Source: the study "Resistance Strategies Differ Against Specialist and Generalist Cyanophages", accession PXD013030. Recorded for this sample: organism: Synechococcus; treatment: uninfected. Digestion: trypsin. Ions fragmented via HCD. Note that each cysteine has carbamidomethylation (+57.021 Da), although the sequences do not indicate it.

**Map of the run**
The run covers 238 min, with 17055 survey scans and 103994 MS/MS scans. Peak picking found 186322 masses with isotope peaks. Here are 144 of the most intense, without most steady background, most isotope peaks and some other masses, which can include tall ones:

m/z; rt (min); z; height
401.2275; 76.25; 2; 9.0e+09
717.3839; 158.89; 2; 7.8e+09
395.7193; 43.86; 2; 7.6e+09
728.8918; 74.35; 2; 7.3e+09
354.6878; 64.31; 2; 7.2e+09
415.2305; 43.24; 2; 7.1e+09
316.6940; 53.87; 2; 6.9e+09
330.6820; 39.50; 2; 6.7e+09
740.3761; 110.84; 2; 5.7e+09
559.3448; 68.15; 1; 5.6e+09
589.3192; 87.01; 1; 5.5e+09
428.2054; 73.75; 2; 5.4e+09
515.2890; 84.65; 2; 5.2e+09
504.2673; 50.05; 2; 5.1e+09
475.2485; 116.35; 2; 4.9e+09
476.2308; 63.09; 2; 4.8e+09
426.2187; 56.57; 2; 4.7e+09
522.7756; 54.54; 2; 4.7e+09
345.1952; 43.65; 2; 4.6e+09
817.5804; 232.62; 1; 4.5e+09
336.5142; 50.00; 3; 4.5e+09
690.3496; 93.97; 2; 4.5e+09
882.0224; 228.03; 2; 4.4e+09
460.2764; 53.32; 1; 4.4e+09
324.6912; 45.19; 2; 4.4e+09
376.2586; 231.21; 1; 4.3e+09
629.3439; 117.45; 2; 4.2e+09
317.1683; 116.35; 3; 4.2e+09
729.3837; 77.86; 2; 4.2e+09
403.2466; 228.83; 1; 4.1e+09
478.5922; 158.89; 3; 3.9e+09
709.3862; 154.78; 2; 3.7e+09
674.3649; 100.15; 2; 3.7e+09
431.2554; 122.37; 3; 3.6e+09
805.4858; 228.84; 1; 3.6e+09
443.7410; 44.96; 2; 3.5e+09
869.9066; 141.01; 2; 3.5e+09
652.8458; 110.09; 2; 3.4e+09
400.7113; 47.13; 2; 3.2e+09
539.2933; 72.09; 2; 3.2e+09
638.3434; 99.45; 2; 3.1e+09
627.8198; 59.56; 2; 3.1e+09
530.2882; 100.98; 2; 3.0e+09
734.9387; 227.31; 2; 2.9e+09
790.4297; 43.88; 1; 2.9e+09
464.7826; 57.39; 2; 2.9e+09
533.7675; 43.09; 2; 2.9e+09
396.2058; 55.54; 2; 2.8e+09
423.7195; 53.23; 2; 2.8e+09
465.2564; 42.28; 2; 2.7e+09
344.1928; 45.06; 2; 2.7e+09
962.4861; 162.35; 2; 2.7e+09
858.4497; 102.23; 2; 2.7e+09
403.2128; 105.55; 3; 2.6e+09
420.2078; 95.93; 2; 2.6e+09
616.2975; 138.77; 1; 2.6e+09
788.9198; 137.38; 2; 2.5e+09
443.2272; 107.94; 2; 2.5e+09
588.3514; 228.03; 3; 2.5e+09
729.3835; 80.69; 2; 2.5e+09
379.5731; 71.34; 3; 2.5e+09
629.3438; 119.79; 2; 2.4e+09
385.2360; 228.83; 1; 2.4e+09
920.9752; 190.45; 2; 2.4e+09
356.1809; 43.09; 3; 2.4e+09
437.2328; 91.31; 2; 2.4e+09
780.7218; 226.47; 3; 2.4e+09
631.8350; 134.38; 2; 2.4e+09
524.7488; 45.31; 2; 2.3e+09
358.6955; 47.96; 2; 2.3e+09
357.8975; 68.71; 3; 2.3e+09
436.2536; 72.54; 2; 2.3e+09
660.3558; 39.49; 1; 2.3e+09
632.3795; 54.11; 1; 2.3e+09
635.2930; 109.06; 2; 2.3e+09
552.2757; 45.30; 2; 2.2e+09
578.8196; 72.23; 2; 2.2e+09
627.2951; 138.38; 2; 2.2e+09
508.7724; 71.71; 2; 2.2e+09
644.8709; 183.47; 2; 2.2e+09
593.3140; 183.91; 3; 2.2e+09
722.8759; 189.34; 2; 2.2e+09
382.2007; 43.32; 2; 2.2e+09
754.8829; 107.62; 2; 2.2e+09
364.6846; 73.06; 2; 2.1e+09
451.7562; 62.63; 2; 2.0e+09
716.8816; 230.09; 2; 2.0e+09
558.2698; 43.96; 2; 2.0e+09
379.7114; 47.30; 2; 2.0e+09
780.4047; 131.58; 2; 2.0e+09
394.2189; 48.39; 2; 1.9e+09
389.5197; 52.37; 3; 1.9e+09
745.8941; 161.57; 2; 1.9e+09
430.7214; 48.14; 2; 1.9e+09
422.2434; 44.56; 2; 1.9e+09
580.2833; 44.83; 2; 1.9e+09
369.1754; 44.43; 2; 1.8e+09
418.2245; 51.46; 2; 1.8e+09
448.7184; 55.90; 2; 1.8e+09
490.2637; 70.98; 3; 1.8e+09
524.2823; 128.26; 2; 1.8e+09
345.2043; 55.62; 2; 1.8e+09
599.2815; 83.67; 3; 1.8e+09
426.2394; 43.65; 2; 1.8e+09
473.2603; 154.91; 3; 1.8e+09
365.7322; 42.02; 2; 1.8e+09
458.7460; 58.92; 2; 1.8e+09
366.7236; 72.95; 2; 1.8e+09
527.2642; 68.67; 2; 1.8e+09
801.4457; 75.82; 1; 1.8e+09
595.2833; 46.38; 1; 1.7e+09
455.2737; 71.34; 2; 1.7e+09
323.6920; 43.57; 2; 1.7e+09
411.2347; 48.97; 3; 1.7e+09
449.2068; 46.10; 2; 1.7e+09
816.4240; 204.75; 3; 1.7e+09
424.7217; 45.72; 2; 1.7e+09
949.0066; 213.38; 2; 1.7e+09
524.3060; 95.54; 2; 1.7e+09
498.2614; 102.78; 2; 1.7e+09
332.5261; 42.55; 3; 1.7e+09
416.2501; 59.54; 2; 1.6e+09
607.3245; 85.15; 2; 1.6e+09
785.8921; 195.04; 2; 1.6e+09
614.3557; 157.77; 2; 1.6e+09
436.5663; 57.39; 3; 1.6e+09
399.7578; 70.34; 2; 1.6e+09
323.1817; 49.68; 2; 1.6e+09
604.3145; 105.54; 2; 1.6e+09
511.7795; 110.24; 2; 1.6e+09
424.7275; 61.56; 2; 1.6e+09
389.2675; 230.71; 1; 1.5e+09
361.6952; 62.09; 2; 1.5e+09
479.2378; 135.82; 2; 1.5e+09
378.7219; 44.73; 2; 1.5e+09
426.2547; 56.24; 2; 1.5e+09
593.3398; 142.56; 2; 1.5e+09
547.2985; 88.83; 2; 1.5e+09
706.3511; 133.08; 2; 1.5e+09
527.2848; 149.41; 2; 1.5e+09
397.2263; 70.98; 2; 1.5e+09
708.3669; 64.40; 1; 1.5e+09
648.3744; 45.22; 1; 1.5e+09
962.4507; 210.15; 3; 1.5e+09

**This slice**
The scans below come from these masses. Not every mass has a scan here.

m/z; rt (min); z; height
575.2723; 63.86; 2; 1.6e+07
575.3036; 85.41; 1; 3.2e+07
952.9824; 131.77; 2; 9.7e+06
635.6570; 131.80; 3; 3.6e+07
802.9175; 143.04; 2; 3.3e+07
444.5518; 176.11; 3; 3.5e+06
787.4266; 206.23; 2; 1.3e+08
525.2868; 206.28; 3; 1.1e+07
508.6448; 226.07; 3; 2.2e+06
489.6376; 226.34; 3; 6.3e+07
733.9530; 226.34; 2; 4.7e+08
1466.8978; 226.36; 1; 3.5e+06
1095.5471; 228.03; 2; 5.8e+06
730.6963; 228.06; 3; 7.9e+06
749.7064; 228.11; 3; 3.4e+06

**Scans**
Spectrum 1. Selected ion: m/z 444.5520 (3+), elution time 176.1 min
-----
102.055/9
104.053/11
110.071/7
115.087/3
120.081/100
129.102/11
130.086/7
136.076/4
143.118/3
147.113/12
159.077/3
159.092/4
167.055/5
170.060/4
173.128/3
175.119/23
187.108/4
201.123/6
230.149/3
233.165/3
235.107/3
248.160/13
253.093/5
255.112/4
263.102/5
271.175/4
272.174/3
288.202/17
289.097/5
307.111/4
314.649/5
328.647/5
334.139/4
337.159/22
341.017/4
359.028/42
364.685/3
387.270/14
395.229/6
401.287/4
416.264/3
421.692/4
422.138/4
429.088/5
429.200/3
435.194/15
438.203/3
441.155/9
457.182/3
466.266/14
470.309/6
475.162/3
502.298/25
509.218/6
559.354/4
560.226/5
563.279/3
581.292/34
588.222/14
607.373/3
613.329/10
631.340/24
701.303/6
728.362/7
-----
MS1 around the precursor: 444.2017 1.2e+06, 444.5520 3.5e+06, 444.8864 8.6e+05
Hits:
1. GMHDFIEDVIR (99%)
Assignments: [(120.081, "imm F"), (502.298, "y4"), (631.340, "y5"), (175.119, "y1"), (288.202, "y2"), (588.222, "b5"), (387.270, "y3"), (104.053, "imm M"), (613.329, "y5-18"), (441.155, "b4"), (102.055, "imm E"), (110.071, "imm H"), (701.303, "b6"), (560.226, "a5"), (263.102, "internal DF"), (253.093, "internal HD"), (271.175, "y2-17"), (235.107, "internal DF-28")]

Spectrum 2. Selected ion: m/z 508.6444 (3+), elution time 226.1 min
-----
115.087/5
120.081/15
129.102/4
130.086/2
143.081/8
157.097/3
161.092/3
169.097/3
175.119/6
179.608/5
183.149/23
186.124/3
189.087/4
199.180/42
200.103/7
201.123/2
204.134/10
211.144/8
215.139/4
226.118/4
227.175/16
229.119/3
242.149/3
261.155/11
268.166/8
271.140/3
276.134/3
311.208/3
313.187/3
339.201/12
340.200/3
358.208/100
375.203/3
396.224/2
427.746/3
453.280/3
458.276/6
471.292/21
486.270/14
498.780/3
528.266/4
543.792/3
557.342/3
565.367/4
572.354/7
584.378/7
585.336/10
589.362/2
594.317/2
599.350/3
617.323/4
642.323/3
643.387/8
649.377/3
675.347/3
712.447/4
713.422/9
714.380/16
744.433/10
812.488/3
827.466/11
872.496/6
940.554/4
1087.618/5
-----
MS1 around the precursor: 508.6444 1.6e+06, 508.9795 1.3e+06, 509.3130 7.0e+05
Hits: none found

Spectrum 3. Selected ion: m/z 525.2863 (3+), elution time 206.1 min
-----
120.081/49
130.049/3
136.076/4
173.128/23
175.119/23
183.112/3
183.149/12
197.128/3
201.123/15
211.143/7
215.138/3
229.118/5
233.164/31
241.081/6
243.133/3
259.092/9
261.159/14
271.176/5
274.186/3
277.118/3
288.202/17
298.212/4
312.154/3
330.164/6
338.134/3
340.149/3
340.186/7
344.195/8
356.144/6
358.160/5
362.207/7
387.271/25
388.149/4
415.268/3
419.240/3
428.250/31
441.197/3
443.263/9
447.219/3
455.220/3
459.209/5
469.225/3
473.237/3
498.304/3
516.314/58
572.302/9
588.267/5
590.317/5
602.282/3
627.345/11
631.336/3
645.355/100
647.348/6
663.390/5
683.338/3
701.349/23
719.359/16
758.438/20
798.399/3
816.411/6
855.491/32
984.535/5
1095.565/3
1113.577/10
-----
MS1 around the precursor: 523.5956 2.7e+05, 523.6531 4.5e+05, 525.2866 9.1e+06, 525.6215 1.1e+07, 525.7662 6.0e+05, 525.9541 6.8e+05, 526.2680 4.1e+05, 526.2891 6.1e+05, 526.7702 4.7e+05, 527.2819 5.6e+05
Hits:
1. FLTVEEPLEEVLR (99%)
Assignments: [(645.355, "y5"), (516.314, "y4"), (120.081, "imm F"), (855.491, "y7"), (428.250, "y7^2+"), (233.164, "a2"), (387.271, "y3"), (701.349, "b6-18"), (175.119, "y1"), (173.128, "internal TV-28"), (758.438, "y6"), (288.202, "y2"), (719.359, "b6"), (201.123, "internal TV"), (261.159, "b2"), (183.149, "internal PL-28"), (627.345, "y5-18"), (1113.577, "y9"), (443.263, "b4-18"), (572.302, "b5-18"), (259.092, "internal EE"), (344.195, "b3-18"), (211.143, "internal PL"), (362.207, "b3"), (340.186, "internal EPL"), (330.164, "internal TVE"), (356.144, "internal EEP"), (241.081, "internal EE-18"), (816.411, "b7"), (358.160, "internal VEE"), (984.535, "y8"), (271.176, "y2-17"), (459.209, "internal TVEE"), (590.317, "b5"), (229.118, "internal VE"), (798.399, "b7-18"), (338.134, "internal EEP-18"), (1095.565, "y9-18"), (243.133, "internal LE"), (340.149, "internal VEE-18"), (312.154, "internal TVE-18"), (183.112, "internal TV-18"), (197.128, "internal LT-18"), (419.240, "y7-18^2+"), (498.304, "y4-18"), (469.225, "internal EEPL"), (215.138, "internal LT")]

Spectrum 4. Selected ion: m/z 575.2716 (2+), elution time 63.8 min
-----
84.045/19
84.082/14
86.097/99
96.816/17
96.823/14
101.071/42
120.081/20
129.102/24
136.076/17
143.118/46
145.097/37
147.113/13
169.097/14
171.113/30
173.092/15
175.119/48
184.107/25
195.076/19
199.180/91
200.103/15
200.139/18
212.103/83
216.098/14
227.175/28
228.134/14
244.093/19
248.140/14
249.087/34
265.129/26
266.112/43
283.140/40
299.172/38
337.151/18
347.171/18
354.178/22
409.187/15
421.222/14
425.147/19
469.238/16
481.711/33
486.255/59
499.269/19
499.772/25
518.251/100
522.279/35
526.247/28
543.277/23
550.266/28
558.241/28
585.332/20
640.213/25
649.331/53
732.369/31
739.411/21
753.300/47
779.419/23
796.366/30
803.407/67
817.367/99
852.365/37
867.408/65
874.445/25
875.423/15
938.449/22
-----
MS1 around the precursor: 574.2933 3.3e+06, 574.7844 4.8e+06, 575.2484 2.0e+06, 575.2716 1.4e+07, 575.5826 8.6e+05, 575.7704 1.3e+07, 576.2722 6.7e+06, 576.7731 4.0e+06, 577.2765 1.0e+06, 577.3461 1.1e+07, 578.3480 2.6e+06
Hits:
1. NPAAM[+15.9949]VEVM[+15.9949]R (99%)
Assignments: [(518.251, "y9^2+"), (212.103, "b2"), (803.407, "y7-64"), (867.408, "y7"), (486.255, "y9-64^2+"), (649.331, "y5"), (175.119, "y1"), (266.112, "b3-17"), (283.140, "b3"), (732.369, "y6-64"), (796.366, "y6"), (550.266, "y4"), (265.129, "b3-18"), (874.445, "y8-64"), (184.107, "a2"), (543.277, "parent-64^2+"), (938.449, "y8"), (354.178, "b4"), (585.332, "y5-64"), (195.076, "b2-17"), (84.045, "imm E-18"), (337.151, "b4-17"), (421.222, "y3")]

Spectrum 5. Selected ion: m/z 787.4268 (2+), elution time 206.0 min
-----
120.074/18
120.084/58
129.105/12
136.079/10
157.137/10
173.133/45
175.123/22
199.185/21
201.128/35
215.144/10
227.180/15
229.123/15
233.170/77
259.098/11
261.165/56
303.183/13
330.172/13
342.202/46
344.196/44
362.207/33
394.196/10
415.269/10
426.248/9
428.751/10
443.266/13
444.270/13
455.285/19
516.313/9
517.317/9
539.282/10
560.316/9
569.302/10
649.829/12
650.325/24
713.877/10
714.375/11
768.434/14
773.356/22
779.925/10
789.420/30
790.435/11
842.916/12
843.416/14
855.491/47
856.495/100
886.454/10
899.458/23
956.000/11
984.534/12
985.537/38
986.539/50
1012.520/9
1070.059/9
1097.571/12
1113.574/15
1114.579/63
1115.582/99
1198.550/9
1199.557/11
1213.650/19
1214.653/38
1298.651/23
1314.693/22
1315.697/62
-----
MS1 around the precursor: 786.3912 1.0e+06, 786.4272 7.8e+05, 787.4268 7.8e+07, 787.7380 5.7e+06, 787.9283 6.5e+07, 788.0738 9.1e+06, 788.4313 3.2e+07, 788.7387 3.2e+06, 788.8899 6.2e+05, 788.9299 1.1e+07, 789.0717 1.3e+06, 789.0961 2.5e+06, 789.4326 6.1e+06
Same neutral mass as scan 3, at another charge and at about the same time. Recurring here: that scan's b3, y4, y7, y8 and y9.
Hits:
1. FLTVEEPLEEVLR (90%)
Assignments: [(855.491, "y7"), (344.196, "b3-18"), (362.207, "b3"), (1113.574, "y9"), (443.266, "b4-18"), (984.534, "y8"), (516.313, "y4")]

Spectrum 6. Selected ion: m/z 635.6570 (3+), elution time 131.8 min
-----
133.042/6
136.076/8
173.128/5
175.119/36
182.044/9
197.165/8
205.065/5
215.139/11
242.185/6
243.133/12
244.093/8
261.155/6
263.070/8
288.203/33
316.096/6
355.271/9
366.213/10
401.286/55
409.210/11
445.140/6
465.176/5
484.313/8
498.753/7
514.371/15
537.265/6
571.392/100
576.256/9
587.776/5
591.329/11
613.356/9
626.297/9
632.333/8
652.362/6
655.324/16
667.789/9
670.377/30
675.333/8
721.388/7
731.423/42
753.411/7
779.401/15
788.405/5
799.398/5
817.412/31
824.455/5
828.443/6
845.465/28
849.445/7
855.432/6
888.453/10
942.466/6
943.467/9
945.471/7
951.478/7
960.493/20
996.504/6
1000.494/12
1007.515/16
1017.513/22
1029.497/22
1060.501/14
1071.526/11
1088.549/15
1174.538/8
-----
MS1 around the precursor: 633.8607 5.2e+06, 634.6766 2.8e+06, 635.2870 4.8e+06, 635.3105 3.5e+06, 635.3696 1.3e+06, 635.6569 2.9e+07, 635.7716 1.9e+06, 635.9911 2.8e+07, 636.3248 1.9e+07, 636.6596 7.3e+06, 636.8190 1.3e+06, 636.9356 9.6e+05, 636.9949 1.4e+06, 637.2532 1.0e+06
Hits:
1. KLLEEGM[+15.9949]AGDNCGLLLR (99%)
Assignments: [(571.392, "y5"), (401.286, "y3"), (731.423, "y6"), (175.119, "y1"), (288.203, "y2"), (817.412, "b7"), (670.377, "b6"), (845.465, "y7"), (1017.513, "y9"), (960.493, "y8"), (1088.549, "y10"), (514.371, "y4"), (1060.501, "b10"), (243.133, "internal LE"), (1000.494, "y9-17"), (409.210, "b7^2+"), (1071.526, "y10-17"), (215.139, "internal LE-28"), (888.453, "b8"), (366.213, "y6^2+"), (355.271, "b3"), (943.467, "y8-17"), (667.789, "b12^2+"), (613.356, "b5"), (1174.538, "b11"), (484.313, "b4"), (244.093, "internal AGD"), (753.411, "b7-64"), (945.471, "b9"), (133.042, "imm C(cam)"), (996.504, "b10-64"), (242.185, "b2"), (828.443, "y7-17"), (652.362, "b6-18"), (824.455, "b8-64"), (587.776, "b11^2+"), (799.398, "b7-18"), (205.065, "internal GM[+15.9949]")]

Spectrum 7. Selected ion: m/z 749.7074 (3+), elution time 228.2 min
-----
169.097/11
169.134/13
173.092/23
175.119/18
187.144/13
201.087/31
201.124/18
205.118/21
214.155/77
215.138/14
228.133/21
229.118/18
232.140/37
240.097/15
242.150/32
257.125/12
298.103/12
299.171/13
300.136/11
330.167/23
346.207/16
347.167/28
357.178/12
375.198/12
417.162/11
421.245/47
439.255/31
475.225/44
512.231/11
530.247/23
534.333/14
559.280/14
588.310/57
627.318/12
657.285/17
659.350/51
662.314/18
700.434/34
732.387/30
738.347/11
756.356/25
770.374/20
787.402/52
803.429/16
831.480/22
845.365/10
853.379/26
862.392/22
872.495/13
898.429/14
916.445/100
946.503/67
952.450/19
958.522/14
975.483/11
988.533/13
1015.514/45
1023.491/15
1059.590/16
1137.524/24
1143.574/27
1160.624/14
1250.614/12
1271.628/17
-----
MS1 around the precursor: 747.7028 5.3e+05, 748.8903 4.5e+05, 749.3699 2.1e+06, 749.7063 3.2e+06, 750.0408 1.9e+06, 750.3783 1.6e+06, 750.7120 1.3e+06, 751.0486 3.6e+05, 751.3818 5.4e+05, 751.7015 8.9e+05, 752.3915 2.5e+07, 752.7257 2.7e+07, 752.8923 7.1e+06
Hits:
1. AETDLFNALQQVEQALQDGR as its M+1 isotope (90%)
Assignments: [(916.445, "y8"), (214.155, "internal LQ-28"), (588.310, "y5"), (787.402, "y7"), (659.350, "y6"), (1015.514, "y9"), (475.225, "y4"), (232.140, "y2"), (242.150, "internal LQ"), (201.087, "b2"), (347.167, "y3"), (1143.574, "y10"), (173.092, "a2"), (530.247, "b5"), (330.167, "internal TDL"), (862.392, "b8"), (228.133, "internal QV"), (770.374, "y7-17"), (229.118, "internal DL"), (201.124, "internal DL-28"), (175.119, "y1"), (1271.628, "y11"), (898.429, "y8-18"), (299.171, "internal NAL"), (627.318, "y11-18^2+"), (257.125, "internal QQ"), (357.178, "internal QVE"), (512.231, "b5-18"), (417.162, "b4"), (975.483, "b9"), (845.365, "b8-17")]

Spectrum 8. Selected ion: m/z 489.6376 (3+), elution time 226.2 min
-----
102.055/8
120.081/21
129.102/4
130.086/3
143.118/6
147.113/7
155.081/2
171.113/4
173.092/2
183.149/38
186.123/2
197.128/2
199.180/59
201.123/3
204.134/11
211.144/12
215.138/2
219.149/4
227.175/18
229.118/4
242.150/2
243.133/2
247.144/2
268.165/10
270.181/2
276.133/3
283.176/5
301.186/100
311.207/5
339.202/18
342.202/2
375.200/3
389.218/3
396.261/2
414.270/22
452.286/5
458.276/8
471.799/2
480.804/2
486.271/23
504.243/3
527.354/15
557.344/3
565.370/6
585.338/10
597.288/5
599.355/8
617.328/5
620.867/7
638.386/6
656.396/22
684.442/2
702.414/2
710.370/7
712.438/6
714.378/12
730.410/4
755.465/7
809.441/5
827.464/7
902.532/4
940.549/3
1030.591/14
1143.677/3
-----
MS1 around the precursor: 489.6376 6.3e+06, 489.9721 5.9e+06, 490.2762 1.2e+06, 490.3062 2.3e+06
Hits:
1. IIPIGAFVEILPGK (99%)
Assignments: [(301.186, "y3"), (199.180, "a2"), (183.149, "internal IP-28"), (486.271, "internal PIGAF"), (656.396, "y6"), (414.270, "y4"), (120.081, "imm F"), (227.175, "b2"), (339.202, "internal PIGA"), (527.354, "y5"), (1030.591, "y10"), (211.144, "internal IP"), (204.134, "y2"), (585.338, "internal PIGAFV"), (268.165, "internal PIG"), (102.055, "imm E"), (755.465, "y7"), (620.867, "y12^2+"), (147.113, "y1"), (565.370, "b6"), (638.386, "y6-18"), (712.438, "b7"), (283.176, "y3-18"), (229.118, "internal VE"), (129.102, "y1-18"), (902.532, "y8"), (219.149, "internal FV-28"), (940.549, "b9"), (1143.677, "y11"), (276.133, "internal GAF"), (389.218, "internal IGAF"), (201.123, "internal VE-28"), (130.086, "y1-17"), (375.200, "internal GAFV"), (243.133, "internal EI"), (186.123, "y2-18"), (155.081, "internal PG"), (396.261, "y4-18"), (342.202, "internal VEI"), (247.144, "internal FV"), (215.138, "internal EI-28"), (242.150, "internal IGA"), (684.442, "a7")]
Likely also present: GLVLSDTFK (2+), giving b2 171.113, b3 270.181, y5 597.288, y6 710.370, y7 809.441

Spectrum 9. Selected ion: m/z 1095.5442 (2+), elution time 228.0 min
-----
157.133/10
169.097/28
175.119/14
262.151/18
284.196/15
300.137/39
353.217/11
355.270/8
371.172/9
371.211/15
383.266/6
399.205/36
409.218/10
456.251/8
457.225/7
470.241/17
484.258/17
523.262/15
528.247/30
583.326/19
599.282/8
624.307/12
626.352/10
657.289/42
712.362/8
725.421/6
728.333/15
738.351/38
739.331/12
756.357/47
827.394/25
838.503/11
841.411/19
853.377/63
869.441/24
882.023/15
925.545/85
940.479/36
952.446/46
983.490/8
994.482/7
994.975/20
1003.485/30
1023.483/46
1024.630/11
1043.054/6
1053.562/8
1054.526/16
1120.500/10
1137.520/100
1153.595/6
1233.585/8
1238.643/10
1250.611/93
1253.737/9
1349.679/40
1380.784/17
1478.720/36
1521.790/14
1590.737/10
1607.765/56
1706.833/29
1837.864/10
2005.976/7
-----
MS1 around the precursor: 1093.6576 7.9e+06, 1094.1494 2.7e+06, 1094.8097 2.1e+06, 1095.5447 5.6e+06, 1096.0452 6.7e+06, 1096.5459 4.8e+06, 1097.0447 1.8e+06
Hits:
1. AIPAMVEEVINAVDNTNFSR (99%)
Assignments: [(1137.520, "y10"), (1250.611, "y11"), (853.377, "y7"), (1607.765, "y14"), (952.446, "y8"), (1023.483, "y9"), (657.289, "internal PAMVEE"), (1349.679, "y12"), (300.137, "internal PAM"), (738.351, "y6"), (1478.720, "y13"), (399.205, "internal PAMV"), (940.479, "b9"), (528.247, "internal PAMVE"), (1003.485, "y18^2+"), (1706.833, "y15"), (169.097, "internal PA"), (994.975, "y18-17^2+"), (841.411, "b8"), (583.326, "b6"), (262.151, "y2"), (484.258, "b5"), (523.262, "y4"), (175.119, "y1"), (624.307, "y5"), (353.217, "b4"), (1120.500, "y10-17"), (1590.737, "y14-17"), (1837.864, "y16"), (157.133, "a2"), (1238.643, "b12"), (409.218, "y3"), (712.362, "b7"), (1233.585, "y11-17"), (1053.562, "b10"), (994.482, "y18-18^2+"), (2005.976, "y18"), (457.225, "internal VEEV")]

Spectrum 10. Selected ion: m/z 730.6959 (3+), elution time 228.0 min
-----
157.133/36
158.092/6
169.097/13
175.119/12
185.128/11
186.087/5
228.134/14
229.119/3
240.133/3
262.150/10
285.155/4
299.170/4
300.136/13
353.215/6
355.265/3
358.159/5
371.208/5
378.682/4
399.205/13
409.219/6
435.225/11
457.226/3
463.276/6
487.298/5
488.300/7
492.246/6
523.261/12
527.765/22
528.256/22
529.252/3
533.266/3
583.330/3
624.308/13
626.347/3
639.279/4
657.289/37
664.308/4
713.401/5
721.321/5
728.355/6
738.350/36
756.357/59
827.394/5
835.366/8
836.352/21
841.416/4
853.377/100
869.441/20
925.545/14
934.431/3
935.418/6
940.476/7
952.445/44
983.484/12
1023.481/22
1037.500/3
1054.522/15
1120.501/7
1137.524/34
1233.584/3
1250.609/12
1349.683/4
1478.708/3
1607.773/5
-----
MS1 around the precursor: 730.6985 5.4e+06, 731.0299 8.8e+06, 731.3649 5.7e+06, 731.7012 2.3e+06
The same neutral mass as scan 9, in a different charge state and at about the same time. Shared peaks include that scan's y7, y8, y9, y10, y11, y12, y13 and y14.
Hits:
1. AIPAMVEEVINAVDNTNFSR (90%)
Assignments: [(853.377, "y7"), (952.445, "y8"), (657.289, "internal PAMVEE"), (157.133, "a2"), (738.350, "y6"), (1137.524, "y10"), (1023.481, "y9"), (836.352, "y7-17"), (228.134, "internal IN"), (300.136, "internal PAM"), (169.097, "internal PA"), (624.308, "y5"), (399.205, "internal PAMV"), (175.119, "y1"), (523.261, "y4"), (1250.609, "y11"), (185.128, "b2"), (262.150, "y2"), (835.366, "y7-18"), (1120.501, "y10-17"), (940.476, "b9"), (409.219, "y3"), (935.418, "y8-17"), (353.215, "b4"), (158.092, "y1-17"), (186.087, "internal NA"), (721.321, "y6-17"), (1607.773, "y14"), (358.159, "internal VEE"), (1349.683, "y12"), (841.416, "b8"), (299.170, "internal INA"), (285.155, "internal NAV"), (583.330, "b6"), (457.226, "internal VEEV"), (1233.584, "y11-17"), (1478.708, "y13"), (229.119, "internal VE"), (934.431, "y8-18")]

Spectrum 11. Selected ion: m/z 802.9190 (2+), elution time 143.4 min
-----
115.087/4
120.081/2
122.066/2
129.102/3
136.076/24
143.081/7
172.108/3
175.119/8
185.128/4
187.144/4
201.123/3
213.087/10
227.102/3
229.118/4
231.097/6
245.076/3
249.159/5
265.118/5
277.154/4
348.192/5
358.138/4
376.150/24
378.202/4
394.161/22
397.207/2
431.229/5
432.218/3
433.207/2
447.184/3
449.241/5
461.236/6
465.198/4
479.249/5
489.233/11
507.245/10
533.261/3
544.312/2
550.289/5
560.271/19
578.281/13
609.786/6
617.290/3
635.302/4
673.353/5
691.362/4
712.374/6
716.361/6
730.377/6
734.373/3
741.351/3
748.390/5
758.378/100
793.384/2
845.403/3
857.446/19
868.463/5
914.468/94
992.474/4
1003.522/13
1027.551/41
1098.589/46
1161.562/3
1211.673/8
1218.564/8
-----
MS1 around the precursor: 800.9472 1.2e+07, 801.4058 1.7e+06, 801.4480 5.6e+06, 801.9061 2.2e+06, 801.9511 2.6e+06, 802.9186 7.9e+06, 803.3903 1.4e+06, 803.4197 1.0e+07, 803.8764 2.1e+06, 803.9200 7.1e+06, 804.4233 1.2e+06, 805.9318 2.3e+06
Hits:
1. ETYIALGVPT[+27.9949]QSAAR (45%)
2. ETYIALGVPTQS[+27.9949]AAR (40%)
3. anything else (15%)
The site of the modification is ambiguous.
Assignments for the first candidate: [(758.378, "y7"), (914.468, "y9"), (1098.589, "y11"), (1027.551, "y10"), (376.150, "b3-18"), (136.076, "imm Y"), (394.161, "b3"), (857.446, "y8"), (560.271, "b5-18"), (578.281, "b5"), (489.233, "b4-18"), (507.245, "b4"), (213.087, "b2-18"), (1211.673, "y12"), (175.119, "y1"), (143.081, "internal AA"), (231.097, "b2"), (730.377, "b7-18"), (249.159, "internal YI-28"), (348.192, "internal YIA"), (673.353, "b6-18"), (265.118, "internal TY"), (449.241, "internal TYIA"), (550.289, "a5"), (479.249, "a4"), (748.390, "b7"), (378.202, "internal TYI"), (691.362, "b6"), (277.154, "internal YI"), (185.128, "internal IA"), (115.087, "internal AA-28"), (741.351, "y7-17"), (227.102, "internal PT[+27.9949]")]

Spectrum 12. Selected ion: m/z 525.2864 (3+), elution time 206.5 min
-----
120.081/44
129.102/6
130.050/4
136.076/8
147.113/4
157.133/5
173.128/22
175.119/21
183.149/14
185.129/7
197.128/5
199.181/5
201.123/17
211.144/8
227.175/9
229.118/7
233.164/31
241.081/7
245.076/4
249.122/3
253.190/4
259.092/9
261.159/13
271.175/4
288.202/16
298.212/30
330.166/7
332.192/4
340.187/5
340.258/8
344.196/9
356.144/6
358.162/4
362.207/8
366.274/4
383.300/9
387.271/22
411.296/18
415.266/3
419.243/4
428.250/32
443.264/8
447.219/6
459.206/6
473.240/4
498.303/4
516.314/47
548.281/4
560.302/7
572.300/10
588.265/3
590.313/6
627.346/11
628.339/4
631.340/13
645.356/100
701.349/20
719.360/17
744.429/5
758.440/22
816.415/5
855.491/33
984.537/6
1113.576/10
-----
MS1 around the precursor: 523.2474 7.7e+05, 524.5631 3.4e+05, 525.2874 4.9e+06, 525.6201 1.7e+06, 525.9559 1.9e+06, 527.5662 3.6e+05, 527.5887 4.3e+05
The same precursor as scan 3 and at about the same time. Shared peaks include that scan's y3, y4, y5, y6, y7, y7^2+, y8 and y9.
Hits:
1. FLTVEEPLEEVLR (99%)
Assignments: [(645.356, "y5"), (516.314, "y4"), (120.081, "imm F"), (855.491, "y7"), (428.250, "y7^2+"), (233.164, "a2"), (758.440, "y6"), (173.128, "internal TV-28"), (387.271, "y3"), (175.119, "y1"), (701.349, "b6-18"), (719.360, "b6"), (201.123, "internal TV"), (288.202, "y2"), (183.149, "internal PL-28"), (261.159, "b2"), (627.346, "y5-18"), (1113.576, "y9"), (259.092, "internal EE"), (344.196, "b3-18"), (443.264, "b4-18"), (211.144, "internal PL"), (362.207, "b3"), (330.166, "internal TVE"), (241.081, "internal EE-18"), (229.118, "internal VE"), (984.537, "y8"), (590.313, "b5"), (356.144, "internal EEP"), (459.206, "internal TVEE"), (340.187, "internal EPL"), (816.415, "b7"), (358.162, "internal VEE"), (548.281, "y9-18^2+"), (498.303, "y4-18"), (419.243, "y7-18^2+"), (271.175, "y2-17")]

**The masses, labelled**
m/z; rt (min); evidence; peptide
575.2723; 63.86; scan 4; NPAAM[+15.9949]VEVM[+15.9949]R
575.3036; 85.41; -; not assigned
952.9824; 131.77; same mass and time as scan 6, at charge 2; KLLEEGM[+15.9949]AGDNCGLLLR
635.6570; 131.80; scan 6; KLLEEGM[+15.9949]AGDNCGLLLR
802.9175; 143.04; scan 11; ETYIALGVPT[+27.9949]QSAAR (site uncertain)
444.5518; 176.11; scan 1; GMHDFIEDVIR
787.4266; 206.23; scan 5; FLTVEEPLEEVLR
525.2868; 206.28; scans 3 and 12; FLTVEEPLEEVLR
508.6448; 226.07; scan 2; not assigned
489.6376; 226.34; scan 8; IIPIGAFVEILPGK
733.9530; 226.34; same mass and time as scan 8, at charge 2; IIPIGAFVEILPGK
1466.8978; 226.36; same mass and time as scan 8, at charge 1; IIPIGAFVEILPGK
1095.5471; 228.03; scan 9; AIPAMVEEVINAVDNTNFSR
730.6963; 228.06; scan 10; AIPAMVEEVINAVDNTNFSR
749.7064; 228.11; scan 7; AETDLFNALQQVEQALQDGR as its M+1 isotope